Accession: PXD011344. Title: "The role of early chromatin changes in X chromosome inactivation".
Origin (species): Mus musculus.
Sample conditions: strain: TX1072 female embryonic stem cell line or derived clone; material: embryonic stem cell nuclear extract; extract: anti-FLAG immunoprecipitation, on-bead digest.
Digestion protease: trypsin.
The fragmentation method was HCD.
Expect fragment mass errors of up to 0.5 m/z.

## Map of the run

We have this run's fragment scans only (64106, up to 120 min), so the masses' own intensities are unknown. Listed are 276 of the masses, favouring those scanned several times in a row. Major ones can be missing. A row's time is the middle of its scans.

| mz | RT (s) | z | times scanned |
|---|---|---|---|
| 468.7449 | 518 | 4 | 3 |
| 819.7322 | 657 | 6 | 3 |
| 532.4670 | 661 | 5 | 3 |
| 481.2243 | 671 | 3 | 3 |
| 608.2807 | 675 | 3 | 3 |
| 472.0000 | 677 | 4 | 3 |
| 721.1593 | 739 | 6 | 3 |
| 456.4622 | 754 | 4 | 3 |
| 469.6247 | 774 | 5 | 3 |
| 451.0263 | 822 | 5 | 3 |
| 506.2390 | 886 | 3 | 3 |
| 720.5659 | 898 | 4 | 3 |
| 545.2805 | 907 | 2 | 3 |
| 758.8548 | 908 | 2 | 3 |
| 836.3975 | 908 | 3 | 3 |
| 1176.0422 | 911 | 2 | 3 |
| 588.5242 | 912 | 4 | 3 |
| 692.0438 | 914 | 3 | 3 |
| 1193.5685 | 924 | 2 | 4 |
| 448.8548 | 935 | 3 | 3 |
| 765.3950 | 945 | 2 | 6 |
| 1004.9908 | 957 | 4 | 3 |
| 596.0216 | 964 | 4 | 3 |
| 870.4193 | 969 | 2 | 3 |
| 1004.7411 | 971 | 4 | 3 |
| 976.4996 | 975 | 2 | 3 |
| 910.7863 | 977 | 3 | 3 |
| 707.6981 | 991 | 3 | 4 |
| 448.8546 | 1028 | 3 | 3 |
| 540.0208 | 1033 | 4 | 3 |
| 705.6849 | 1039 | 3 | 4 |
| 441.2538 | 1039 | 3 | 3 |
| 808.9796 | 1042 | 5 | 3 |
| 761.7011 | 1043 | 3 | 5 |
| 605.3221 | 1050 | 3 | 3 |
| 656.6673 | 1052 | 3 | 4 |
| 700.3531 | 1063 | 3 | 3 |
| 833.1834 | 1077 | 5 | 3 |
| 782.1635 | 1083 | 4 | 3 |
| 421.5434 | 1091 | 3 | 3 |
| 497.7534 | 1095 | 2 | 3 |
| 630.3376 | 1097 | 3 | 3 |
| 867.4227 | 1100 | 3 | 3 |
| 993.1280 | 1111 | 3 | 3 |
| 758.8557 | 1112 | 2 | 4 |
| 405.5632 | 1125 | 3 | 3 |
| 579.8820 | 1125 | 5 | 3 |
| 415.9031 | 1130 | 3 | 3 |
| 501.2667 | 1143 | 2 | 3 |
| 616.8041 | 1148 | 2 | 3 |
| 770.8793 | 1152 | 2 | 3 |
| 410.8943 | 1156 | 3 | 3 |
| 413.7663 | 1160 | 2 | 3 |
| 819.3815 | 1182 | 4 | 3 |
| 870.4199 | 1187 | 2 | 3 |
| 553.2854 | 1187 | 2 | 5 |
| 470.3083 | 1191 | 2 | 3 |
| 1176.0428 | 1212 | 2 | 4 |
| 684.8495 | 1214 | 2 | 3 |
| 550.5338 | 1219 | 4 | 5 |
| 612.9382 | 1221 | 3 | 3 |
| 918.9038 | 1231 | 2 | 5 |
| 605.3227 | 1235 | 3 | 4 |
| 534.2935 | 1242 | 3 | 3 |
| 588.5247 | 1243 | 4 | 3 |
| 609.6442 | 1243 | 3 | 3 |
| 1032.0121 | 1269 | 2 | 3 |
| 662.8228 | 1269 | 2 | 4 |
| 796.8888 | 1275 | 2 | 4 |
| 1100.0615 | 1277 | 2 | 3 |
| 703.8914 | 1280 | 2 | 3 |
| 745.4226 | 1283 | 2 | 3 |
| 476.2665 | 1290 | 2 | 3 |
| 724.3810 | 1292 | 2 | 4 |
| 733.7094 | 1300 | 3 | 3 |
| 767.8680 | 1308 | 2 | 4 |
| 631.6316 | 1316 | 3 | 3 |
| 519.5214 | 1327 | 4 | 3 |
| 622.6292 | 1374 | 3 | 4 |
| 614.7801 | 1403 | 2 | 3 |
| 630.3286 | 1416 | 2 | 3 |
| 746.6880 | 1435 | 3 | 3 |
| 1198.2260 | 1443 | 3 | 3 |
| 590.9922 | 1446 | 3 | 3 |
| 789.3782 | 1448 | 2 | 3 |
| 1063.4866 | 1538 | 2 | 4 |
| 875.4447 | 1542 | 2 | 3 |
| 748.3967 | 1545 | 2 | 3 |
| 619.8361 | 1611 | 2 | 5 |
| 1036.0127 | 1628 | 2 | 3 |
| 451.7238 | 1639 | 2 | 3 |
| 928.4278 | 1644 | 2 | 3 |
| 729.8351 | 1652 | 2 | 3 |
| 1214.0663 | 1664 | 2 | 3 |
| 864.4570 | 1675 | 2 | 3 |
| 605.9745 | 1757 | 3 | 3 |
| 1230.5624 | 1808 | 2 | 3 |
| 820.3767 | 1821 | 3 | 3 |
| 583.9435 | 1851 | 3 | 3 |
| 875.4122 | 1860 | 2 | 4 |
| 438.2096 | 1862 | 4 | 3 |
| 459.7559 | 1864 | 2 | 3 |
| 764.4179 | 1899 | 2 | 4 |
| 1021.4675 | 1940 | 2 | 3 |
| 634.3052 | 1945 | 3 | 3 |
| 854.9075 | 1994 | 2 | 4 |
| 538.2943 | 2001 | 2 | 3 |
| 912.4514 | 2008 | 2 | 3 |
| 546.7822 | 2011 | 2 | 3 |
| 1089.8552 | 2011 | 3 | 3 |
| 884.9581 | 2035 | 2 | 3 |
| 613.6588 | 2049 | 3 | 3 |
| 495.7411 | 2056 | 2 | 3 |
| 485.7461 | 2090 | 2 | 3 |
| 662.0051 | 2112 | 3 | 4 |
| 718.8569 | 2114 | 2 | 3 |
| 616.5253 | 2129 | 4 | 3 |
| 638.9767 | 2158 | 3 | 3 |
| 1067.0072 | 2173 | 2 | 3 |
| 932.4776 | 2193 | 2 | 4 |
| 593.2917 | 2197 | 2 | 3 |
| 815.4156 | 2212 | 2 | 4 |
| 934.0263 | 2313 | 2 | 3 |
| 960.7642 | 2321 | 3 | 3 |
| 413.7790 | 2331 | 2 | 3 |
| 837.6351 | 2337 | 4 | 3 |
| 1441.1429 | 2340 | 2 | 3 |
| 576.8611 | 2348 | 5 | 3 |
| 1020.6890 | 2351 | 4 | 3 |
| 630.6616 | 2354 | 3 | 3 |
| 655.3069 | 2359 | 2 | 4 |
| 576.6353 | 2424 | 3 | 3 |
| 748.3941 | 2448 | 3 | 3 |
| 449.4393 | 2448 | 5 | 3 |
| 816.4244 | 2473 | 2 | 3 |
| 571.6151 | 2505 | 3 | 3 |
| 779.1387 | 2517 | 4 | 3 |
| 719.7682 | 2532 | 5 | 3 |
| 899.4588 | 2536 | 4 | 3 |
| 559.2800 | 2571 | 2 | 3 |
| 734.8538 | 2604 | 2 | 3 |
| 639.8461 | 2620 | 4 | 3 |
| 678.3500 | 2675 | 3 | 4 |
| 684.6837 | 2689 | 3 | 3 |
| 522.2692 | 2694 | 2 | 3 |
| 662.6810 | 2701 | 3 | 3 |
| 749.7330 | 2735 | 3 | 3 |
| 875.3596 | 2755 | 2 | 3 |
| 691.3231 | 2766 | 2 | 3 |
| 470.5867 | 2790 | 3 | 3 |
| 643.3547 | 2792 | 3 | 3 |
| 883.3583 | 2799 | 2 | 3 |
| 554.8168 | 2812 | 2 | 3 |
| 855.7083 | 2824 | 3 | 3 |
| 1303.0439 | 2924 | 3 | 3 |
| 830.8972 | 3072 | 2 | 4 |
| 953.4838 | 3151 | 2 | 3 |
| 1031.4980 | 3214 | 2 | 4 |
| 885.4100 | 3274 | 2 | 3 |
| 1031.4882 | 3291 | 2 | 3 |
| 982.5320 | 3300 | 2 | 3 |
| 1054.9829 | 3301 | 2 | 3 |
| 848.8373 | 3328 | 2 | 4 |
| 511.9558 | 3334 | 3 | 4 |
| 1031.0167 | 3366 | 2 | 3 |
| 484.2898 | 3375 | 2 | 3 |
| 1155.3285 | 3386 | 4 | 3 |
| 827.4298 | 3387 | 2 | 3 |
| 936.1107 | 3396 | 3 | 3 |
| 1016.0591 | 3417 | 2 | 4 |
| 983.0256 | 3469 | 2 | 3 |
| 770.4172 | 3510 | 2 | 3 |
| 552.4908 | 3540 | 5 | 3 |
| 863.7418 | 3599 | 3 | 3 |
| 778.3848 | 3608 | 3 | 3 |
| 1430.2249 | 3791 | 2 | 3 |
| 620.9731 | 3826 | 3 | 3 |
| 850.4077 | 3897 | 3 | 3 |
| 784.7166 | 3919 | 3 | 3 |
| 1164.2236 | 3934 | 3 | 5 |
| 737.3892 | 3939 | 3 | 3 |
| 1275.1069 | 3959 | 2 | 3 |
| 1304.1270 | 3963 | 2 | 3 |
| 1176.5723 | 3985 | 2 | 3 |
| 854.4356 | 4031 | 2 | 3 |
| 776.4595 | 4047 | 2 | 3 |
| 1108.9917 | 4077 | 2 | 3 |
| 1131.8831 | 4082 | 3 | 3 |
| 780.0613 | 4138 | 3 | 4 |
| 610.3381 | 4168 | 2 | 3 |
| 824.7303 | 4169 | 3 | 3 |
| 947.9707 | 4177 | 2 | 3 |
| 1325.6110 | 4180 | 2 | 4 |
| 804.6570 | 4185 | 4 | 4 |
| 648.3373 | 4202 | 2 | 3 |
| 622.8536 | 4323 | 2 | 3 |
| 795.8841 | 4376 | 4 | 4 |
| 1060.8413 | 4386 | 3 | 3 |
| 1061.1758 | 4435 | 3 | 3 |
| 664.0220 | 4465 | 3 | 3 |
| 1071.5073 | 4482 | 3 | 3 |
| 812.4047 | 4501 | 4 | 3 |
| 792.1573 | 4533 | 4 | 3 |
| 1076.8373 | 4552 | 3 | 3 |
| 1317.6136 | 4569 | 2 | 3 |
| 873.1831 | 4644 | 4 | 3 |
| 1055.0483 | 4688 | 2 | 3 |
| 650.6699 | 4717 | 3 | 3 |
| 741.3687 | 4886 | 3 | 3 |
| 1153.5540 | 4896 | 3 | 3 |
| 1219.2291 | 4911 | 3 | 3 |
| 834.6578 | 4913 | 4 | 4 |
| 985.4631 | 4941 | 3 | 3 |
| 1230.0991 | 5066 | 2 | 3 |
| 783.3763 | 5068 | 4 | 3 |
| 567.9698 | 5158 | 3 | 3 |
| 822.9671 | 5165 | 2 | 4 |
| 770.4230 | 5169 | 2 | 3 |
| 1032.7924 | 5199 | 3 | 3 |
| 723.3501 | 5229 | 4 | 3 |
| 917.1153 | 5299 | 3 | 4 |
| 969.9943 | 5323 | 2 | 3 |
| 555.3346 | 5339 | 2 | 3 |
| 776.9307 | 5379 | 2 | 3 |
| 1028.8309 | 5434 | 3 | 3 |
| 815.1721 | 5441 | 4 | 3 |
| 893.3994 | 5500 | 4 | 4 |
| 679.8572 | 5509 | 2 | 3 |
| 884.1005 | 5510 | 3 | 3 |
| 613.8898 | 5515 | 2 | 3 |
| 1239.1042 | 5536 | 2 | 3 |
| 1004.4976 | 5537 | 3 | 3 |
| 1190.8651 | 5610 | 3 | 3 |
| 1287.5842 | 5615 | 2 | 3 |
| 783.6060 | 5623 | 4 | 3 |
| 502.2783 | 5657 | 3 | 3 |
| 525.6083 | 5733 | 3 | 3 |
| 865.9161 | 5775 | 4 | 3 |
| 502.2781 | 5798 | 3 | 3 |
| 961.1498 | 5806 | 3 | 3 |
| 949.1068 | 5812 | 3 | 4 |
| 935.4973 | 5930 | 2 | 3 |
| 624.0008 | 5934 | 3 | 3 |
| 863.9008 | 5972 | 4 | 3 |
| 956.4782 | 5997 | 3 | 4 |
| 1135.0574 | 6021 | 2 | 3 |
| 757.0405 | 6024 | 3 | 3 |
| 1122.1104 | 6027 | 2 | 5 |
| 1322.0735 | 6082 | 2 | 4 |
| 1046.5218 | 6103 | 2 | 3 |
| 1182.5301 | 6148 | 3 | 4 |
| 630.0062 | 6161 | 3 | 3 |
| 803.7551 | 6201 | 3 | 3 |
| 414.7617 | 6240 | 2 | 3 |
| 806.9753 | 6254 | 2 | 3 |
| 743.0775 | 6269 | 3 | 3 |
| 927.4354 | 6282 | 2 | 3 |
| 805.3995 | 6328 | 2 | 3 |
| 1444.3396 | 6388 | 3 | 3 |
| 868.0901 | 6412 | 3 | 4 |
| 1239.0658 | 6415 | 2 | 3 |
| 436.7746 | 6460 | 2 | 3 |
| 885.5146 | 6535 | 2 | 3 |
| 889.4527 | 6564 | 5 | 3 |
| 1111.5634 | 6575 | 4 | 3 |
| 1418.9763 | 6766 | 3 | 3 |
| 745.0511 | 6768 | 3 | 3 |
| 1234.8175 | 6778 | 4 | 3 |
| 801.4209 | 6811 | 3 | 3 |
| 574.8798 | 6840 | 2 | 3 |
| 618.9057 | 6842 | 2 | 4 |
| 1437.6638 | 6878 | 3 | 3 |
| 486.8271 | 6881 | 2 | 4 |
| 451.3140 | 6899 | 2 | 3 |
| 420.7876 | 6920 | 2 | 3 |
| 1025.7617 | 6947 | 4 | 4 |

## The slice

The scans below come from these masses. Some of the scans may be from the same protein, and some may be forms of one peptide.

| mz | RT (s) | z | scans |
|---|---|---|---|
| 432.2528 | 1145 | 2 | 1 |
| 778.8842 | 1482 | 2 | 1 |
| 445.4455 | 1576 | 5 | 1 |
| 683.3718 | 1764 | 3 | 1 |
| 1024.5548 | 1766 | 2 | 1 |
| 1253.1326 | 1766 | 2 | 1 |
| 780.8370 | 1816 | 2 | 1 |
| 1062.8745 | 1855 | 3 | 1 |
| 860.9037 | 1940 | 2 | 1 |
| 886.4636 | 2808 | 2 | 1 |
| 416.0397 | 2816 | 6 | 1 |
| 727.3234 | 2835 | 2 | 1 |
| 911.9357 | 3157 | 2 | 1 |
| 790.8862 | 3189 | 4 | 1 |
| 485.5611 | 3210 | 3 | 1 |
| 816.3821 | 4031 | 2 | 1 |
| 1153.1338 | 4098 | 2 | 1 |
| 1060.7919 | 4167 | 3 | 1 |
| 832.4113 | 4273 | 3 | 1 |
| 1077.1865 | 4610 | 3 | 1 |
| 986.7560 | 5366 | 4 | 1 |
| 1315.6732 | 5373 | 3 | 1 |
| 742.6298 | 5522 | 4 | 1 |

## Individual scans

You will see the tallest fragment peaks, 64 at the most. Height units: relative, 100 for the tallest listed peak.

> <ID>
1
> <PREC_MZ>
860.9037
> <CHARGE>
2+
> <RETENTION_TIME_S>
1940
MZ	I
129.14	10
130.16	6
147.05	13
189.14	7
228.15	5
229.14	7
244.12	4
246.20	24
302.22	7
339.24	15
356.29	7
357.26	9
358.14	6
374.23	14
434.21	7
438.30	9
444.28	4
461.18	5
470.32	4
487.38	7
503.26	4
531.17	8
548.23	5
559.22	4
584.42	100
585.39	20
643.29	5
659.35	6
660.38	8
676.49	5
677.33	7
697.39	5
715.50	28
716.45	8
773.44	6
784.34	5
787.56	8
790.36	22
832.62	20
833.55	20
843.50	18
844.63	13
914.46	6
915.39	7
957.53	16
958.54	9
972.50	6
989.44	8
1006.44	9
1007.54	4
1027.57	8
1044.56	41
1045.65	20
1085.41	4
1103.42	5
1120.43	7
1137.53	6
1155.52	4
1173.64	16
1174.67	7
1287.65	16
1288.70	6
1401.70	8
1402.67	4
Peak annotations: y1-H2O = 129.14; y1 = 147.05; b2 = 189.14; y2-H2O = 228.15; y2-NH3 = 229.14; y2 = 246.20; b3-H2O = 302.22; y3-H2O = 356.29; y3-NH3 = 357.26; y3 = 374.23; b4 = 434.21; y4-NH3 = 470.32; y4 = 487.38; b5-NH3 = 531.17; b5 = 548.23; y5 = 584.42; y5 isotope = 585.39; b6-H2O = 659.35; b6-NH3 = 660.38; b6 = 677.33; y6-H2O = 697.39; y6 = 715.50; y6 isotope = 716.45; y7 = 843.50; y8 = 957.53; y8 isotope = 958.54; b9-NH3 = 989.44; b9 = 1006.44; b9 isotope = 1007.54; y9-NH3 = 1027.57; y9 = 1044.56; y9 isotope = 1045.65; b10-NH3 = 1120.43; b10 = 1137.53; y10-H2O = 1155.52; y10 = 1173.64; y10 isotope = 1174.67; y11 = 1287.65; y11 isotope = 1288.70; y12 = 1401.70; y12 isotope = 1402.67
Peptide candidates:
  TSMNNESNQMPLQVK | 99%
From: Retroelement silencing factor 1 (Resf1, Q5DTW7)

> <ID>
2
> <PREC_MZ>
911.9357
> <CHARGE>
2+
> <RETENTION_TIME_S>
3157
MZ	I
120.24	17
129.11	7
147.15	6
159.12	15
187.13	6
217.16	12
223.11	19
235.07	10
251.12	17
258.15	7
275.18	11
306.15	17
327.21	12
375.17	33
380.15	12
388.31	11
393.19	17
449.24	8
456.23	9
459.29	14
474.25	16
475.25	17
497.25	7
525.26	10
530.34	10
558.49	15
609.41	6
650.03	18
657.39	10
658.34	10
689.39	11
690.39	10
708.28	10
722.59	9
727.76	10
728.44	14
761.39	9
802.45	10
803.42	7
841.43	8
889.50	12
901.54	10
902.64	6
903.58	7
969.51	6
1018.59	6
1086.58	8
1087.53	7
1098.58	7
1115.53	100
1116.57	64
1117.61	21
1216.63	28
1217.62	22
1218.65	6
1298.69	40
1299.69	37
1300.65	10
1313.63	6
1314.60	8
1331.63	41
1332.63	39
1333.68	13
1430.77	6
Peak annotations: y1-H2O = 129.11; y1 = 147.15; b2 = 159.12; y2-NH3 = 258.15; y2 = 275.18; b3 = 306.15; b4-H2O = 375.17; y3 = 388.31; b4 = 393.19; y4 = 459.29; b5-H2O = 474.25; b5-NH3 = 475.25; y5 = 530.34; y10 2+ = 558.49; y12-H2O 2+ = 657.39; b7 = 708.28; y7 = 761.39; y8 = 889.50; y9 = 1018.59; y10-NH3 = 1098.58; y10 = 1115.53; y10 isotope = 1116.57; y11 = 1216.63; y11 isotope = 1217.62; y12-H2O = 1313.63; y12-NH3 = 1314.60; y12 = 1331.63; y12 isotope = 1332.63; y13 = 1430.77
Peptide candidates:
  SAFSVDTPEQCQAALQK | 99%
From: Gem-associated protein 5 (Gemin5, Q8BX17)

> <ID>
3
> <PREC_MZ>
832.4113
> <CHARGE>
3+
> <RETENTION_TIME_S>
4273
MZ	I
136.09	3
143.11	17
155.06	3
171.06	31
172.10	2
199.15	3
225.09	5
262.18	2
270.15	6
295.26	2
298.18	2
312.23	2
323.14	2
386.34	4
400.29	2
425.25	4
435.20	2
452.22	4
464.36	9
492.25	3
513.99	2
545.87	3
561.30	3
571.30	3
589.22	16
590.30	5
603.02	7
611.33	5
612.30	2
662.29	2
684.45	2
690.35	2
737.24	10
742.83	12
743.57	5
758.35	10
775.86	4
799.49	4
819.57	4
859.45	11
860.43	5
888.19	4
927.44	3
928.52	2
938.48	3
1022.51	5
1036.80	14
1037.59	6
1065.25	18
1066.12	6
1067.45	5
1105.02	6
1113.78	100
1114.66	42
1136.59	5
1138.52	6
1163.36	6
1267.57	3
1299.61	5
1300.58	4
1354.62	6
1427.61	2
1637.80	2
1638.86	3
Peak annotations: imm. Y = 136.09; a2 = 143.11; b2 = 171.06; y2 = 262.18; b3 = 270.15; y3 = 425.25; y4 = 611.33; y4 isotope = 612.30; b14 2+ or y18-NH3 3+ = 737.24; y18 3+ = 742.83; y5 = 758.35; y6 = 859.45; y13 2+ = 888.19; y7 = 1022.51; y16 2+ = 1036.80; y17 2+ = 1065.25; y18 2+ = 1113.78; y8 = 1136.59; y19 2+ = 1163.36; y9 = 1299.61; y9 isotope = 1300.58; y10 = 1427.61; y12 = 1637.80
Peptide candidates:
  AVVPGPAEHPLQYNYTFWYSR | 99%
From: Eukaryotic translation initiation factor 4E type 2 (Eif4e2, Q8BMB3)

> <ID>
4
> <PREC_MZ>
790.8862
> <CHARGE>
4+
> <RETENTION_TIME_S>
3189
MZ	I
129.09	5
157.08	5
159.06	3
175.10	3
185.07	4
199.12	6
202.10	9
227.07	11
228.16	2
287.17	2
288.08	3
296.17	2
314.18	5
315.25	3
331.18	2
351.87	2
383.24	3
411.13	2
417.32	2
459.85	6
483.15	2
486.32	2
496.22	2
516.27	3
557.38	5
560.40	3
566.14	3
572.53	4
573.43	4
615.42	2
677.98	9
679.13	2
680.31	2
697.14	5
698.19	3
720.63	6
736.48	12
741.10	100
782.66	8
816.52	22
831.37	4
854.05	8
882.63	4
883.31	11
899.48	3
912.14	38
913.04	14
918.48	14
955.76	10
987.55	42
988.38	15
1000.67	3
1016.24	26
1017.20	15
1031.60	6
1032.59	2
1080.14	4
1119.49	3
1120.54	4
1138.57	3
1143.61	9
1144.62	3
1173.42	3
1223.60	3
Peak annotations: imm. W = 159.06; y1 = 175.10; b2-NH3 = 185.07; b2 = 202.10; y3-NH3 = 314.18; y3 = 331.18; y7 2+ = 351.87; b4-NH3 = 411.13; y9 2+ = 459.85; y6 = 573.43; y19 3+ = 677.98; y21 3+ = 782.66; b8 = 816.52; y8 = 831.37; y23 3+ = 854.05; y25 3+ = 912.14; y9 = 918.48; y27 3+ = 987.55; y19 2+ = 1016.24; y10 = 1031.60; y10 isotope = 1032.59; y20 2+ = 1080.14; y22 2+ = 1223.60
Peptide candidates:
  SNPESSLTWKPQEQGVTEMISEEGGKGVR | 99%
From: Sentrin-specific protease 2 (Senp2, Q91ZX6)

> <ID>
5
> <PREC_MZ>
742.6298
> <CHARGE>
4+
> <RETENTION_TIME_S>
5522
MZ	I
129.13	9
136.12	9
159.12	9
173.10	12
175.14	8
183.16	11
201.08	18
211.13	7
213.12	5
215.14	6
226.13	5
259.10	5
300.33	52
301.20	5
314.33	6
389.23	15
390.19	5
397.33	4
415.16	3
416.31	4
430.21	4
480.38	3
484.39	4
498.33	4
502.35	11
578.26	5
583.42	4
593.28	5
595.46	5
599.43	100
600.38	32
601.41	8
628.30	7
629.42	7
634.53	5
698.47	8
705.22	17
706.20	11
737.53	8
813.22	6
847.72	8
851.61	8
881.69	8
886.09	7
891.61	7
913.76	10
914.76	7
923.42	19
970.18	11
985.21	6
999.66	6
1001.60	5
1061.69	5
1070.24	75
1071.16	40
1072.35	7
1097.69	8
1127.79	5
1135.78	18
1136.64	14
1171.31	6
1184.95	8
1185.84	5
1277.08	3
Peak annotations: imm. W = 159.12; a2 = 173.10; y1 = 175.14; b2-H2O = 183.16; b2 = 201.08; y5 2+ = 300.33; y3 = 389.23; y3 isotope = 390.19; b4 = 415.16; y4-H2O = 484.39; b5-H2O = 498.33; y4 = 502.35; y5 = 599.43; y5 isotope = 600.38; b6 = 629.42; y6 = 698.47; y24 3+ = 923.42; y17 2+ = 985.21; b9 = 999.66; b19 2+ = 1070.24; b20 2+ = 1135.78; y22 2+ = 1277.08
Peptide candidates:
  AELTTLLEQWEKDHGSGQDMVPILTR | 99%
From: DDB1- and CUL4-associated factor 1 (Dcaf1, Q80TR8)

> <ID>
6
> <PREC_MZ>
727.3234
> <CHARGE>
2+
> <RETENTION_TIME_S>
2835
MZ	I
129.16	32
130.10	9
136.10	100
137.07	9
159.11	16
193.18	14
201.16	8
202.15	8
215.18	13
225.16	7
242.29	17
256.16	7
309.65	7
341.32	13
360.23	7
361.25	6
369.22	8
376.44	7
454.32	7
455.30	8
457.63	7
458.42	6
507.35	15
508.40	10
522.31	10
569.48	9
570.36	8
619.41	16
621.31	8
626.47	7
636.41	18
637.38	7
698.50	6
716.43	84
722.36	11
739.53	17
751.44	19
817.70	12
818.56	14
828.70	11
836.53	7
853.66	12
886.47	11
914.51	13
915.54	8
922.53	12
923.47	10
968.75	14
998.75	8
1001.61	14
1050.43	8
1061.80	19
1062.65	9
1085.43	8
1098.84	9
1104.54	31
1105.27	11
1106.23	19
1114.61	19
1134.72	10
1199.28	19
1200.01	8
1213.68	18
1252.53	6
Peak annotations: imm. W = 159.11; b6 = 619.41; y4 = 621.31; y5 = 722.36; y7 = 922.53; y8 = 1050.43; y10 = 1252.53
Peptide candidates:
  NSSDQSLTEMWR | 90%
From: Probable JmjC domain-containing histone demethylation protein 2C (Jmjd1c, Q69ZK6)

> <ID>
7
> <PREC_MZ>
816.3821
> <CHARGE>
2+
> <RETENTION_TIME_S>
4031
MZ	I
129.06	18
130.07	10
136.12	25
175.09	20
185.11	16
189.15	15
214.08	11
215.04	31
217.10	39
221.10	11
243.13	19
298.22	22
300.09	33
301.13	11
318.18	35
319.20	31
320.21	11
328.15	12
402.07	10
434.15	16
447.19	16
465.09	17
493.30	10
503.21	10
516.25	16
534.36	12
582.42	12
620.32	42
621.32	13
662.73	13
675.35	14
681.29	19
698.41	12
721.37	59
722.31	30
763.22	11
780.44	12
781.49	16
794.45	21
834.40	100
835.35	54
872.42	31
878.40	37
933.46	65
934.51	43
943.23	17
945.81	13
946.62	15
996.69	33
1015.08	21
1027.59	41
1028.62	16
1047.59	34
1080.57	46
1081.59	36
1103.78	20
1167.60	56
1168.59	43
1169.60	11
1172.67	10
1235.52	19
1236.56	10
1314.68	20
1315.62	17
Peak annotations: y1 = 175.09; a2 = 189.15; b2 = 217.10; b3-H2O = 300.09; b3 = 318.18; y4 = 434.15; b4-H2O = 447.19; b4 = 465.09; b5-H2O = 534.36; y6 = 620.32; y6 isotope = 621.32; b6-H2O = 681.29; y7 = 721.37; y7 isotope = 722.31; b7-H2O = 780.44; y8 = 834.40; y8 isotope = 835.35; y9 = 933.46; y9 isotope = 934.51; y10 = 1080.57; y10 isotope = 1081.59; y11 = 1167.60; y11 isotope = 1168.59; y12 = 1314.68; y12 isotope = 1315.62
Peptide candidates:
  SETFSFVLTGEDGSR | 99%
From: DENN domain-containing protein 2C (Dennd2c, Q6P9P8) (or a close relative)

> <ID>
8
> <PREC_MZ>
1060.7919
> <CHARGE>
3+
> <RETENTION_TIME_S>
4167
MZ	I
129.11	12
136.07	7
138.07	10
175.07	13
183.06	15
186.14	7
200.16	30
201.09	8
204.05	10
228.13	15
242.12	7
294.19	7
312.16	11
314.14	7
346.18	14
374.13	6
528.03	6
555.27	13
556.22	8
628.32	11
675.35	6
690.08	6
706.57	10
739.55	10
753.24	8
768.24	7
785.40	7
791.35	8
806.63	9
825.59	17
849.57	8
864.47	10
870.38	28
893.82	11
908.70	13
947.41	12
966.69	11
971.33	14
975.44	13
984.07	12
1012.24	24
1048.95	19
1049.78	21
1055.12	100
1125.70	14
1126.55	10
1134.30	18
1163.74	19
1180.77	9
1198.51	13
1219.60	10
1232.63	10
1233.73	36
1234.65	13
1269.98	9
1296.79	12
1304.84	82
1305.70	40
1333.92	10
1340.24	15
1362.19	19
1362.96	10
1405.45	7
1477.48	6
Peak annotations: y1 = 175.07; a2 = 200.16; b2 = 228.13; b3-NH3 = 312.16; b5-H2O = 555.27; y5-NH3 = 628.32; y13 2+ = 739.55; b7-NH3 = 768.24; b7 = 785.40; y15 2+ = 825.59; y23 3+ = 870.38; y24 3+ = 908.70; y17 2+ = 947.41; y18 2+ = 1012.24; y9 = 1049.78; p-H2O 3+ = 1055.12; y20 2+ = 1134.30; y10 = 1163.74; y21 2+ = 1198.51; y23 2+ = 1304.84; y24 2+ = 1362.19; y26 2+ = 1477.48
Peptide candidates:
  QVTEDPDEEDEEDGDEGKNGFSLEEVLR | 90%
From: CCAAT/enhancer-binding protein zeta (Cebpz, P53569)

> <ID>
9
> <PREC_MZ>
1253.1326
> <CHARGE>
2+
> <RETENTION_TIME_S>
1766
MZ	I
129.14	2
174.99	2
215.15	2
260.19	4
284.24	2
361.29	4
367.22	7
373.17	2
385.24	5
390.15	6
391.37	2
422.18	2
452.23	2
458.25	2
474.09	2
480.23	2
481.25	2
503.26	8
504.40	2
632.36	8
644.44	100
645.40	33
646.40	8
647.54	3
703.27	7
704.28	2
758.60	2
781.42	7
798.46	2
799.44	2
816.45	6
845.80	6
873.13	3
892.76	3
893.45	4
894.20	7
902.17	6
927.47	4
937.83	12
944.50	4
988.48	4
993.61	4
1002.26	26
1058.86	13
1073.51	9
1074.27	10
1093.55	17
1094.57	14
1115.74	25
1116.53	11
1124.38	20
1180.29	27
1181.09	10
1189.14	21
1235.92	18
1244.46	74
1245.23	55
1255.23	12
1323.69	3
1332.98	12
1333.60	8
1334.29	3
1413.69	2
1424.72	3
Peak annotations: y1-H2O = 129.14; y3-NH3 = 373.17; y3 = 390.15; y4 = 503.26; y4 isotope = 504.40; y5 = 632.36; y6 = 703.27; y6 isotope = 704.28; b7-NH3 = 781.42; y7 = 816.45; y8-NH3 = 927.47; b17 2+ = 937.83; y8 = 944.50; b18 2+ = 1002.26; b19 2+ = 1058.86; y19 2+ = 1073.51; b10 = 1093.55; b10 isotope = 1094.57; y20 2+ = 1124.38; p-H2O 2+ = 1244.46; b12 = 1323.69; b13 = 1424.72
Peptide candidates:
  EETPGQRPVVTETHQLAELNEK | 99%
From: Serine/arginine repetitive matrix protein 2 (Srrm2, Q8BTI8)

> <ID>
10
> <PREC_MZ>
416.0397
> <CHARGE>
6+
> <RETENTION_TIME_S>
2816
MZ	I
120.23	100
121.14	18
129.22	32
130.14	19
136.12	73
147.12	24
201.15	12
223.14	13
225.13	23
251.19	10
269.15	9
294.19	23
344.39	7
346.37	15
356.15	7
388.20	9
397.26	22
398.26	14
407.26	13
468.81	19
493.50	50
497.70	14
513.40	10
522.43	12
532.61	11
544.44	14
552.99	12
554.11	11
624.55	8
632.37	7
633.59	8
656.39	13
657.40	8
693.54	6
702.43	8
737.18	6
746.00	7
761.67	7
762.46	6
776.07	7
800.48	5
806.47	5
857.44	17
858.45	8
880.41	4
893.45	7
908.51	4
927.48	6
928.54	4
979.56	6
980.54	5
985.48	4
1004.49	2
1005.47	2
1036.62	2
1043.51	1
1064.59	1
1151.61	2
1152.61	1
Peak annotations: imm. F = 120.23; y1-H2O = 129.22; imm. Y = 136.12; y1 = 147.12; y2 = 294.19; y5 2+ = 346.37; y3 = 407.26; y4 or y9 2+ = 544.44; y6 = 806.47; y7 = 893.45
Peptide candidates:
  FYSHMVRPGDLTGHSDFHLFK | 99%
From: Eukaryotic translation initiation factor 4E type 2 (Eif4e2, Q8BMB3)

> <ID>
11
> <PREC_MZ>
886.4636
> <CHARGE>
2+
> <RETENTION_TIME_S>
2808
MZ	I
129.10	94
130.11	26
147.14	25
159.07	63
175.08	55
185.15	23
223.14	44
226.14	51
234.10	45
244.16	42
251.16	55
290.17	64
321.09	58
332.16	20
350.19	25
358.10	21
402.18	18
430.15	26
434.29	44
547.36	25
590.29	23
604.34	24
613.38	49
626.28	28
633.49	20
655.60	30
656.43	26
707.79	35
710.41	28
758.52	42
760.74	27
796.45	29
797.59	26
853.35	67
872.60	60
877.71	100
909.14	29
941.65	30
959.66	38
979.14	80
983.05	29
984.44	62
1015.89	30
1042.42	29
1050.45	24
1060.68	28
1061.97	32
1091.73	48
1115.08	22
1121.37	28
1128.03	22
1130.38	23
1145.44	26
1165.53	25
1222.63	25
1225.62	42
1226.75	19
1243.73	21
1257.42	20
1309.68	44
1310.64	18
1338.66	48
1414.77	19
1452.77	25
Peak annotations: b2 = 129.10; y1 = 147.14; y2 = 234.10; y3 = 321.09; b4 = 358.10; y4 = 434.29; y5 = 547.36; b11 2+ = 613.38; y12 2+ = 707.79; y13 2+ = 758.52; p-H2O 2+ = 877.71; y9 = 1060.68; b11 = 1225.62; b11 isotope = 1226.75; b12 = 1338.66; y12 = 1414.77
Peptide candidates:
  AGQTPQERVEEILSSK | 99%
From: Fatty acyl-CoA reductase 1 (Far1, Q922J9)

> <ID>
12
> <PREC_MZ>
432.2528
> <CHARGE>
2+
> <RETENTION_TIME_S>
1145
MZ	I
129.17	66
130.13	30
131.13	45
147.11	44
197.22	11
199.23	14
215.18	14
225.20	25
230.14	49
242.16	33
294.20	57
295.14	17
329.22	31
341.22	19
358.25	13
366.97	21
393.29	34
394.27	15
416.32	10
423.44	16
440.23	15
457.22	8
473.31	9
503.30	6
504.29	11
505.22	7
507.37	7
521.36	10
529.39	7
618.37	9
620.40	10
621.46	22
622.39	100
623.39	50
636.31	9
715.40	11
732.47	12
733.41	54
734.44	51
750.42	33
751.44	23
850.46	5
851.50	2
Peak annotations: y1-H2O = 129.17; y1 = 147.11; b2-NH3 = 225.20; b2 = 242.16; y2 = 294.20; y3 = 393.29; p-H2O 2+ = 423.44; y4-H2O = 503.30; y4-NH3 = 504.29; y4 = 521.36; y5 = 622.39; y5 isotope = 623.39; y6-H2O = 732.47; y6 = 750.42
Peptide candidates:
  LQTQVFK | 99%
From: Small ribosomal subunit protein uS4 (Rps9, Q6ZWN5)

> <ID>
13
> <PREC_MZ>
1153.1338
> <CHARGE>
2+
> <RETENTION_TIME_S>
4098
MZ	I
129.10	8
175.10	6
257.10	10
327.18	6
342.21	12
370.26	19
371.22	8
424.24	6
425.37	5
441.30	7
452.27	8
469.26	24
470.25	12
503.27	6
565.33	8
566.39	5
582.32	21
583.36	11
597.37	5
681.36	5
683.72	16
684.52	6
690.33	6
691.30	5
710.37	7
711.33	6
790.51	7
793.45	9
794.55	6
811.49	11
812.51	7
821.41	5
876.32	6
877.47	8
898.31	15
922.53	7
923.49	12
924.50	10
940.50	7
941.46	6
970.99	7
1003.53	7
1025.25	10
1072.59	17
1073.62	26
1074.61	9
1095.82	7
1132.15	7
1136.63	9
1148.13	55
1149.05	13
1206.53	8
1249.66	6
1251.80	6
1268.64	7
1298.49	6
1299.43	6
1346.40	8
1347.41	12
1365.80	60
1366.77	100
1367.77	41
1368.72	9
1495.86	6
Peak annotations: y1 = 175.10; b3 = 257.10; a4 = 342.21; b4 = 370.26; a5 = 441.30; b5-NH3 = 452.27; b5 = 469.26; b6-NH3 = 565.33; b6 = 582.32; y13 2+ = 683.72; y6 = 690.33; b7 = 710.37; b8-H2O = 793.45; b8 = 811.49; b8 isotope = 812.51; b9-H2O = 922.53; b9-NH3 = 923.49; b9 = 940.50; y19 2+ = 1025.25; y10 = 1072.59; y12-NH3 = 1251.80; y12 = 1268.64; y13 = 1365.80
Peptide candidates:
  AANIVIQTEPPVPVSVNSNVTR | 99%
From: RNA-binding protein 27 (Rbm27, Q5SFM8)

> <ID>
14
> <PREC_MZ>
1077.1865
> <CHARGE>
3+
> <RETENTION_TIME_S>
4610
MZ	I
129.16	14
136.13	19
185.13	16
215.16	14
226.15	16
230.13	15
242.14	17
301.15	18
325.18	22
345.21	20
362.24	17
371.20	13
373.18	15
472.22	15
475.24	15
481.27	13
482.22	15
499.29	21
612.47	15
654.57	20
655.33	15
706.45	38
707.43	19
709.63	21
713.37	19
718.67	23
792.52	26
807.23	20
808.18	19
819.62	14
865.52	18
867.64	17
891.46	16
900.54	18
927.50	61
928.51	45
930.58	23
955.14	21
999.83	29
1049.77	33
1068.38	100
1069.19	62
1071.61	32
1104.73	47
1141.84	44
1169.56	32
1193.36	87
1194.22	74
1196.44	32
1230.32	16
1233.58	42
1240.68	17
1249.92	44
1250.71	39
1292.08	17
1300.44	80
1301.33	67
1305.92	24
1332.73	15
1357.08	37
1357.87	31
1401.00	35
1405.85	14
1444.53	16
Peak annotations: y1-H2O = 129.16; imm. Y = 136.13; b2 = 215.16; b3-H2O = 325.18; y3-NH3 = 345.21; y3 = 362.24; y4 = 475.24; b6-H2O = 612.47; b7-H2O = 713.37; y8 = 867.64; b9-NH3 = 930.58; y17 2+ = 955.14; y19 2+ = 1068.38; y20 2+ = 1141.84; y21 2+ = 1193.36; y22-H2O 2+ = 1240.68; y22 2+ = 1249.92; y23 2+ = 1300.44; y24 2+ = 1357.08
Peptide candidates:
  ITQSSLTICFPEYTGANKYDEAASYIQSK isolated at M+1 | 70%
  ITQSSLTICFPEYTGAN[Deamidated]KYDEAASYIQSK | 20%
From: Guanine nucleotide-binding protein G(i) subunit alpha-2 (Gnai2, P08752)

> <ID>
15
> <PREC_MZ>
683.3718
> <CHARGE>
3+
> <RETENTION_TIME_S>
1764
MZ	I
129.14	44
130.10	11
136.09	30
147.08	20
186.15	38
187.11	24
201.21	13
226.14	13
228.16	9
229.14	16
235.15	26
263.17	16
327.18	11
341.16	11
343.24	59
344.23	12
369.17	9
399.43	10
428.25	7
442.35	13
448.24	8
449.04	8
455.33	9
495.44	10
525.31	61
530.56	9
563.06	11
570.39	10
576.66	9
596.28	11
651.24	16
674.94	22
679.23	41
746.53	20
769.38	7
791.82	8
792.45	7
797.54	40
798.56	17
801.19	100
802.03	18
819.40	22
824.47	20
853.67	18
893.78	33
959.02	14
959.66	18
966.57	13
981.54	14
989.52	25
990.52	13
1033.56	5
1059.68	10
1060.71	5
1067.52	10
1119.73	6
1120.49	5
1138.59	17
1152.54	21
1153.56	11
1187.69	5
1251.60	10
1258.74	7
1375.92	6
Peak annotations: y1-H2O = 129.14; imm. Y = 136.09; y1 = 147.08; y2-H2O = 228.16; y2-NH3 = 229.14; a2 = 235.15; b2 = 263.17; y3 = 343.24; y7 2+ = 399.43; y4 = 442.35; b4 = 448.24; b10 2+ = 495.44; y9 2+ = 530.56; y5 = 570.39; b11 2+ = 576.66; y15-H2O 2+ = 791.82; y7 = 797.54; y7 isotope = 798.56; y15 2+ = 801.19; b16 2+ = 853.67; y17 2+ = 893.78; y18 2+ = 959.02; b10 = 989.52; b10 isotope = 990.52; y9 = 1059.68; y9 isotope = 1060.71; b11 = 1152.54; b11 isotope = 1153.56; y11 = 1187.69; b12 = 1251.60; y13 = 1375.92
Peptide candidates:
  MMGKPQTSGAYVLNKVPVK | 99%
From: RNA-binding protein 27 (Rbm27, Q5SFM8)

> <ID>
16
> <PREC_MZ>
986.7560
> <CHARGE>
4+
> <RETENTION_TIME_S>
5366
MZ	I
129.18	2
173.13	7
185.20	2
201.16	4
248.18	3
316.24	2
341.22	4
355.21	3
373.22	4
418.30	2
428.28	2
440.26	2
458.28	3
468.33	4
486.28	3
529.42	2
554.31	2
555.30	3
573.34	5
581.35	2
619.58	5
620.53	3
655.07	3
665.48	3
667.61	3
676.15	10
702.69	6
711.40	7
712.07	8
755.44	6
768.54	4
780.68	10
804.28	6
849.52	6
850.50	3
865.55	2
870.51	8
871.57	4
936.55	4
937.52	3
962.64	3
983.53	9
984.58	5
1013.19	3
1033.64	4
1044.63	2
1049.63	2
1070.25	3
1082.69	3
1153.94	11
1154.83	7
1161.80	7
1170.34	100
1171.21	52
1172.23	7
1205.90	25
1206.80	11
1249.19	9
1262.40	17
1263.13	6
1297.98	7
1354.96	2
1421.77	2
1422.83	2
Peak annotations: y1-H2O = 129.18; a2 = 173.13; b2 = 201.16; y2 = 248.18; b3 = 316.24; b4-H2O = 355.21; b4 = 373.22; y4 = 418.30; b5-H2O = 468.33; b5 = 486.28; b6-H2O = 555.30; b6 = 573.34; y5 = 581.35; b12 2+ = 619.58; b13 2+ or y19 3+ = 676.15; b14 2+ = 711.40; y7 = 755.44; y22 3+ = 780.68; y8 = 870.51; y8 isotope = 871.57; y9 = 983.53; y9 isotope = 984.58; y19 2+ = 1013.19; y20 2+ = 1070.25; y10 = 1082.69; y33 3+ = 1153.94; y22 2+ = 1170.34; y23 2+ = 1205.90; y24 2+ = 1262.40; y25 2+ = 1297.98; b14 = 1421.77
Peptide candidates:
  SIDGLSPDKPLNLALAPCNSTGREPDLSVLDSSYGITK | 99%
From: DENN domain-containing protein 2C (Dennd2c, Q6P9P8)

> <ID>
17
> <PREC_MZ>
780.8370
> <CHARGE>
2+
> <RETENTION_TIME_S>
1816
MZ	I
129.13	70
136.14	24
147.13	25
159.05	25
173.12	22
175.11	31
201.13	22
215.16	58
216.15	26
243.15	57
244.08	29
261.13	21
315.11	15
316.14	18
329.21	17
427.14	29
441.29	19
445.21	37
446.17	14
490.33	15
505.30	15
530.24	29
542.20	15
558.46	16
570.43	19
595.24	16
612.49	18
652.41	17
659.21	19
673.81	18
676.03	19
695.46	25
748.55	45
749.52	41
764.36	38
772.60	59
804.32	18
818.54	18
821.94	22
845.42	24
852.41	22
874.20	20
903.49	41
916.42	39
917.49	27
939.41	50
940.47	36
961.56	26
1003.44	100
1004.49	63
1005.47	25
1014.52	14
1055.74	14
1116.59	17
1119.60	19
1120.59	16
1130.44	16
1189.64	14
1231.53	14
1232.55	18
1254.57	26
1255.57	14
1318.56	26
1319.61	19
Peak annotations: imm. Y = 136.14; y1 = 175.11; a2 = 215.16; b2 = 243.15; y2-NH3 = 261.13; b4-H2O = 427.14; y3 = 441.29; b4 = 445.21; b4 isotope = 446.17; a5 = 530.24; y6 = 845.42; y7 = 916.42; y7 isotope = 917.49; y8 = 1003.44; y8 isotope = 1004.49; y9 = 1116.59; y10 = 1231.53; y11 = 1318.56; y11 isotope = 1319.61
Peptide candidates:
  LESDISAQM[Oxidation]EYCR | 99%
From: Fibrinogen beta chain (Fgb, Q8K0E8)

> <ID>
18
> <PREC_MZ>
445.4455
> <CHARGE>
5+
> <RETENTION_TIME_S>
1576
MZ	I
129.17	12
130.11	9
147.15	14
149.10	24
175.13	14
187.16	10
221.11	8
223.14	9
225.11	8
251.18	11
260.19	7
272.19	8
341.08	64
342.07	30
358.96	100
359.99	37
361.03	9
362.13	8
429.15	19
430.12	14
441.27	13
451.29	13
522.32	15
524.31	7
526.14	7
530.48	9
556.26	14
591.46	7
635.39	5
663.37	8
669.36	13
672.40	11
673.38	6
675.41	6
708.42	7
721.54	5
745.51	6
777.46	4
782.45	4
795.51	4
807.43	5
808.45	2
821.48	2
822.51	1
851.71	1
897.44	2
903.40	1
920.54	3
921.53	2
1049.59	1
Peak annotations: y1 = 175.13; y3 2+ = 221.11; a2 = 223.14; b2 = 251.18; b7-H2O 2+ = 358.96; y3 = 441.27; b4 = 451.29; b5 = 522.32; y13 3+ = 530.48; y4 = 556.26; b6 = 635.39; y5 = 669.36; y11-H2O 2+ = 672.40; b13 2+ = 721.54; y12 2+ = 745.51; y6 = 782.45; y7 = 897.44
Peptide candidates:
  HLEAALVKRPNPDILDHER | 99%
From: Serine/arginine repetitive matrix protein 2 (Srrm2, Q8BTI8)

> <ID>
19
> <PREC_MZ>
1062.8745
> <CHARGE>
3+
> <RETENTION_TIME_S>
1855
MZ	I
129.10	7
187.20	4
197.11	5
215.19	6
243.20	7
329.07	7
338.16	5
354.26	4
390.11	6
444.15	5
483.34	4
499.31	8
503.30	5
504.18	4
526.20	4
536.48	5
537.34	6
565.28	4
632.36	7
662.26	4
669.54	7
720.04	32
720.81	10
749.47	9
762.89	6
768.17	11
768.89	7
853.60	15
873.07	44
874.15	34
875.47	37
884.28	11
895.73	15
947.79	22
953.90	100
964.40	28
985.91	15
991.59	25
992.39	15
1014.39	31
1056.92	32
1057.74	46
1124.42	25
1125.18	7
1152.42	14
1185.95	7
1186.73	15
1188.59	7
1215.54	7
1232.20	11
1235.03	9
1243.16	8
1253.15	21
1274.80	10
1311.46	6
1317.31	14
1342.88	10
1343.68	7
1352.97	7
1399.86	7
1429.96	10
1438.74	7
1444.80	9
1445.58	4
Against scan 9, this peptide measures about 681.35 Da heavier. Shared peaks include that scan's y3, y4, y5 and y20 2+. Moved by the same mass, divided by the ion's charge: scan 9's b18 2+ to 1342.88 (b25 2+ here).
Peak annotations: y1-H2O = 129.10; a2 = 187.20; b2-H2O = 197.11; b2 = 215.19; b3 = 329.07; y3 = 390.11; b5 = 483.34; y4 = 503.30; b6-NH3 = 537.34; y5 = 632.36; b13 2+ = 662.26; b25 3+ = 895.73; y26 3+ = 953.90; y27 3+ = 991.59; b28 3+ = 1014.39; p-H2O 3+ = 1056.92; y20 2+ = 1124.42; b22 2+ = 1185.95; y21 2+ = 1188.59; y22 2+ = 1253.15; y11 = 1311.46; y23 2+ = 1317.31; b25 2+ = 1342.88; y24 2+ = 1352.97; y26 2+ = 1429.96
Peptide candidates:
  DVNPGAKEETPGQRPVVTETHQLAELNEK | 90%
From: Serine/arginine repetitive matrix protein 2 (Srrm2, Q8BTI8)

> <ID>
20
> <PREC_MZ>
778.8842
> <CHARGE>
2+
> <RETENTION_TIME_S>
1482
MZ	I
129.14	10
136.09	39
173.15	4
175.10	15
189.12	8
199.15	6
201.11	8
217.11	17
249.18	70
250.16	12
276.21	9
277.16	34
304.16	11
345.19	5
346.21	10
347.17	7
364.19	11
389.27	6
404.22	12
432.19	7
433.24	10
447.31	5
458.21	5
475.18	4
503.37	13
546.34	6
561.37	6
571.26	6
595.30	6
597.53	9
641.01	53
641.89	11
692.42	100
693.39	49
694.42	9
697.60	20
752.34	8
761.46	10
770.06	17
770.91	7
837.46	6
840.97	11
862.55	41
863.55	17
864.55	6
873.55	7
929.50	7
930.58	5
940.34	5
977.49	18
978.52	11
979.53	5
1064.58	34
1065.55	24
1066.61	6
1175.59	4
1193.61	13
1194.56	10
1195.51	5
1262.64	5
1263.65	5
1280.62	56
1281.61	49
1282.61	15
Peak annotations: y1 = 175.10; a2 = 249.18; b2 = 277.16; y2 = 304.16; b3-H2O = 346.21; b3 = 364.19; y3 = 432.19; b4-H2O = 475.18; y4 = 595.30; y10 2+ = 597.53; y11 2+ = 641.01; y5 = 692.42; y5 isotope = 693.39; y12 2+ = 697.60; b7 = 752.34; p-H2O 2+ = 770.06; a8 = 837.46; y7 = 862.55; y7 isotope = 863.55; y8 = 977.49; y8 isotope = 978.52; y9 = 1064.58; y9 isotope = 1065.55; y10-H2O = 1175.59; y10 = 1193.61; y10 isotope = 1194.56; y11-H2O = 1262.64; y11-NH3 = 1263.65; y11 = 1280.62; y11 isotope = 1281.61
Peptide candidates:
  YLSESDGIPYKER | 99%
From: DENN domain-containing protein 2C (Dennd2c, Q6P9P8)

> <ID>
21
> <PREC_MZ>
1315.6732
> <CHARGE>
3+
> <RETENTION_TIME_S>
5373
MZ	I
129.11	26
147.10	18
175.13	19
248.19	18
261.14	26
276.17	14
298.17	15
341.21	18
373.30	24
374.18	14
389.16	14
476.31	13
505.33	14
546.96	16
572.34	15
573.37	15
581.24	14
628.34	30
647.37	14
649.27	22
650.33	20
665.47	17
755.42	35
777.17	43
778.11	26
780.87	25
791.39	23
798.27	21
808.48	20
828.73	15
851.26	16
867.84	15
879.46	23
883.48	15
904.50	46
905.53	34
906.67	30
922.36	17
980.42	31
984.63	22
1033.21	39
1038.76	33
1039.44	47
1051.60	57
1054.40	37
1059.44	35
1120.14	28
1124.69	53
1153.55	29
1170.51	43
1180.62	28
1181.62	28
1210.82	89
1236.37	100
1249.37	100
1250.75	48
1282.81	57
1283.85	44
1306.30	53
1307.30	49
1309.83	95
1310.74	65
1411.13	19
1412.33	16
Peak annotations: y1-H2O = 129.11; y1 = 147.10; y2 = 248.19; b3-H2O = 298.17; b4 = 373.30; b6 = 573.37; y5 = 581.24; y7 = 755.42; b21 2+ = 1054.40; y32 3+ = 1124.69; y22 2+ = 1170.51; y12 = 1282.81; y12 isotope = 1283.85; y27 2+ = 1411.13
Peptide candidates:
  SIDGLSPDKPLNLALAPCNSTGREPDLSVLDSSYGITK isolated at M+1 | 85%
  something unlisted | 15%
From: DENN domain-containing protein 2C (Dennd2c, Q6P9P8)

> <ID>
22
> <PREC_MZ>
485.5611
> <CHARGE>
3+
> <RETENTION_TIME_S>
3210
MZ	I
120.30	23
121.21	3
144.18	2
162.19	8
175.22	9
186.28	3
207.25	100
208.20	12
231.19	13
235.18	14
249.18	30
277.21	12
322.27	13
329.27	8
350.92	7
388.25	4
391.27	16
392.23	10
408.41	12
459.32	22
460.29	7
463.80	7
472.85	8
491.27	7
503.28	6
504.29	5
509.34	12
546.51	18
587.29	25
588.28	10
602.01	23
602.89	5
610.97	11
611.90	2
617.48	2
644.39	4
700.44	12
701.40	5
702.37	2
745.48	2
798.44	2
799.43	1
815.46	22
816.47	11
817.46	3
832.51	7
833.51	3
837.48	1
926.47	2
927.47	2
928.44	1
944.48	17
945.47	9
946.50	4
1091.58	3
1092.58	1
Peak annotations: imm. F = 120.30; y1 = 175.22; a2 = 207.25; b2 = 235.18; y2 = 322.27; y5 2+ = 350.92; y6 2+ = 408.41; y3 = 459.32; y3 isotope = 460.29; y7-H2O 2+ = 463.80; y7 2+ = 472.85; y8 2+ = 546.51; y4 = 587.29; y4 isotope = 588.28; y9-H2O 2+ = 602.01; y9 2+ = 610.97; y5 = 700.44; y5 isotope = 701.40; y6-NH3 = 798.44; y6-NH3 isotope = 799.43; y6 = 815.46; y6 isotope = 816.47; y7-H2O = 926.47; y7-NH3 = 927.47; y7-NH3 isotope = 928.44; y7 = 944.48; y7 isotope = 945.47; y8 = 1091.58; y8 isotope = 1092.58
Peptide candidates:
  SFEFEDIQHFR | 99%
From: DENN domain-containing protein 2C (Dennd2c, Q6P9P8)

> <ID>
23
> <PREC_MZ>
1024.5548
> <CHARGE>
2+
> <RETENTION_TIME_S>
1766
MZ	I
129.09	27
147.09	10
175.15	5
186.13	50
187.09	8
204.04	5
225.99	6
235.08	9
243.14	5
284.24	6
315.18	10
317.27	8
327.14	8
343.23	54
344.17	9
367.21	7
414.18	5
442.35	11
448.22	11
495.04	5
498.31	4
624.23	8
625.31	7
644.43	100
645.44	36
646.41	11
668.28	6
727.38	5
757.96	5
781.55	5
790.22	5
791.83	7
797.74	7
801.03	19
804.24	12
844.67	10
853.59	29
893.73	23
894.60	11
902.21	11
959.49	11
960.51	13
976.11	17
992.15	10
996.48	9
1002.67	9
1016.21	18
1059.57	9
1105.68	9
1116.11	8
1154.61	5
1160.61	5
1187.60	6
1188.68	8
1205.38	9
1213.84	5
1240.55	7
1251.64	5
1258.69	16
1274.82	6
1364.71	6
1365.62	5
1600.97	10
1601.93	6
Same neutral mass as scan 15, in a different charge state and at about the same time. The peaks in common include scan 15's y1, y3, y4, y7, y9, y11, y15 2+ and y17 2+.
Peak annotations: y1-H2O = 129.09; y1 = 147.09; a2 = 235.08; y3 = 343.23; y4 = 442.35; b4 = 448.22; y7 = 797.74; y15 2+ = 801.03; b16 2+ = 853.59; y17 2+ = 893.73; b17 2+ = 902.21; y9 = 1059.57; y11 = 1187.60; b12 = 1251.64; y12 = 1274.82; b13 = 1364.71; b13 isotope = 1365.62; y15 = 1600.97; y15 isotope = 1601.93
Peptide candidates:
  MMGKPQTSGAYVLNKVPVK | 99%
From: RNA-binding protein 27 (Rbm27, Q5SFM8)

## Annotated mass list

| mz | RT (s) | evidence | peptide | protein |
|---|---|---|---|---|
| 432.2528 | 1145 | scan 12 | LQTQVFK | Rps9 |
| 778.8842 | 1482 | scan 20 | YLSESDGIPYKER | Dennd2c |
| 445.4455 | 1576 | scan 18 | HLEAALVKRPNPDILDHER | Srrm2 |
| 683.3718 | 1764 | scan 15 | MMGKPQTSGAYVLNKVPVK | Rbm27 |
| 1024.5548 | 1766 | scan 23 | MMGKPQTSGAYVLNKVPVK | Rbm27 |
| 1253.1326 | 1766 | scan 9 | EETPGQRPVVTETHQLAELNEK | Srrm2 |
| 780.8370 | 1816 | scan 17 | LESDISAQM[Oxidation]EYCR | Fgb |
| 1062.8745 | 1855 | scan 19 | DVNPGAKEETPGQRPVVTETHQLAELNEK | Srrm2 |
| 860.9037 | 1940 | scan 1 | TSMNNESNQMPLQVK | Resf1 |
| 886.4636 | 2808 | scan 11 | AGQTPQERVEEILSSK | Far1 |
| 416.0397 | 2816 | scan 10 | FYSHMVRPGDLTGHSDFHLFK | Eif4e2 |
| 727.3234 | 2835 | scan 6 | NSSDQSLTEMWR | Jmjd1c |
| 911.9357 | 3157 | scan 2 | SAFSVDTPEQCQAALQK | Gemin5 |
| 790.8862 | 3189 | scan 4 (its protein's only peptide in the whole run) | SNPESSLTWKPQEQGVTEMISEEGGKGVR | Senp2 (rests on one peptide) |
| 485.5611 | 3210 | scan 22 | SFEFEDIQHFR | Dennd2c |
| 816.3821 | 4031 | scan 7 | SETFSFVLTGEDGSR | Dennd2c (or a close relative) |
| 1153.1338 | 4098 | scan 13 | AANIVIQTEPPVPVSVNSNVTR | Rbm27 |
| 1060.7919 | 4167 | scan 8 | QVTEDPDEEDEEDGDEGKNGFSLEEVLR | Cebpz |
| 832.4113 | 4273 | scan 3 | AVVPGPAEHPLQYNYTFWYSR | Eif4e2 |
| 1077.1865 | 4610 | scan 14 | ITQSSLTICFPEYTGANKYDEAASYIQSK isolated at M+1 (uncertain) | Gnai2 |
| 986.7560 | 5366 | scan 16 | SIDGLSPDKPLNLALAPCNSTGREPDLSVLDSSYGITK | Dennd2c |
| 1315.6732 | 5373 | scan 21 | SIDGLSPDKPLNLALAPCNSTGREPDLSVLDSSYGITK isolated at M+1 | Dennd2c |
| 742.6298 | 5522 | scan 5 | AELTTLLEQWEKDHGSGQDMVPILTR | Dcaf1 |

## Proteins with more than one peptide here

- Scans 3 and 10: 2 peptides of Eukaryotic translation initiation factor 4E type 2 (Eif4e2, Q8BMB3). These scans cover residues 46-66 and 97-117 of its 245 residues.
- Scans 7, 16, 20, 21 and 22: 4 peptides of DENN domain-containing protein 2C (Dennd2c, Q6P9P8). These scans cover residues 142-179, 209-221, 261-271 and 542-556 of its 914 residues. 1 of the peptides could also come from a close relative.
- Scans 9, 18 and 19: 3 peptides of Serine/arginine repetitive matrix protein 2 (Srrm2, Q8BTI8). These scans cover residues 44-62 and 102-130 of its 2703 residues.
- Scans 13, 15 and 23: 2 peptides of RNA-binding protein 27 (Rbm27, Q5SFM8). These scans cover residues 532-553 and 731-749 of its 1060 residues.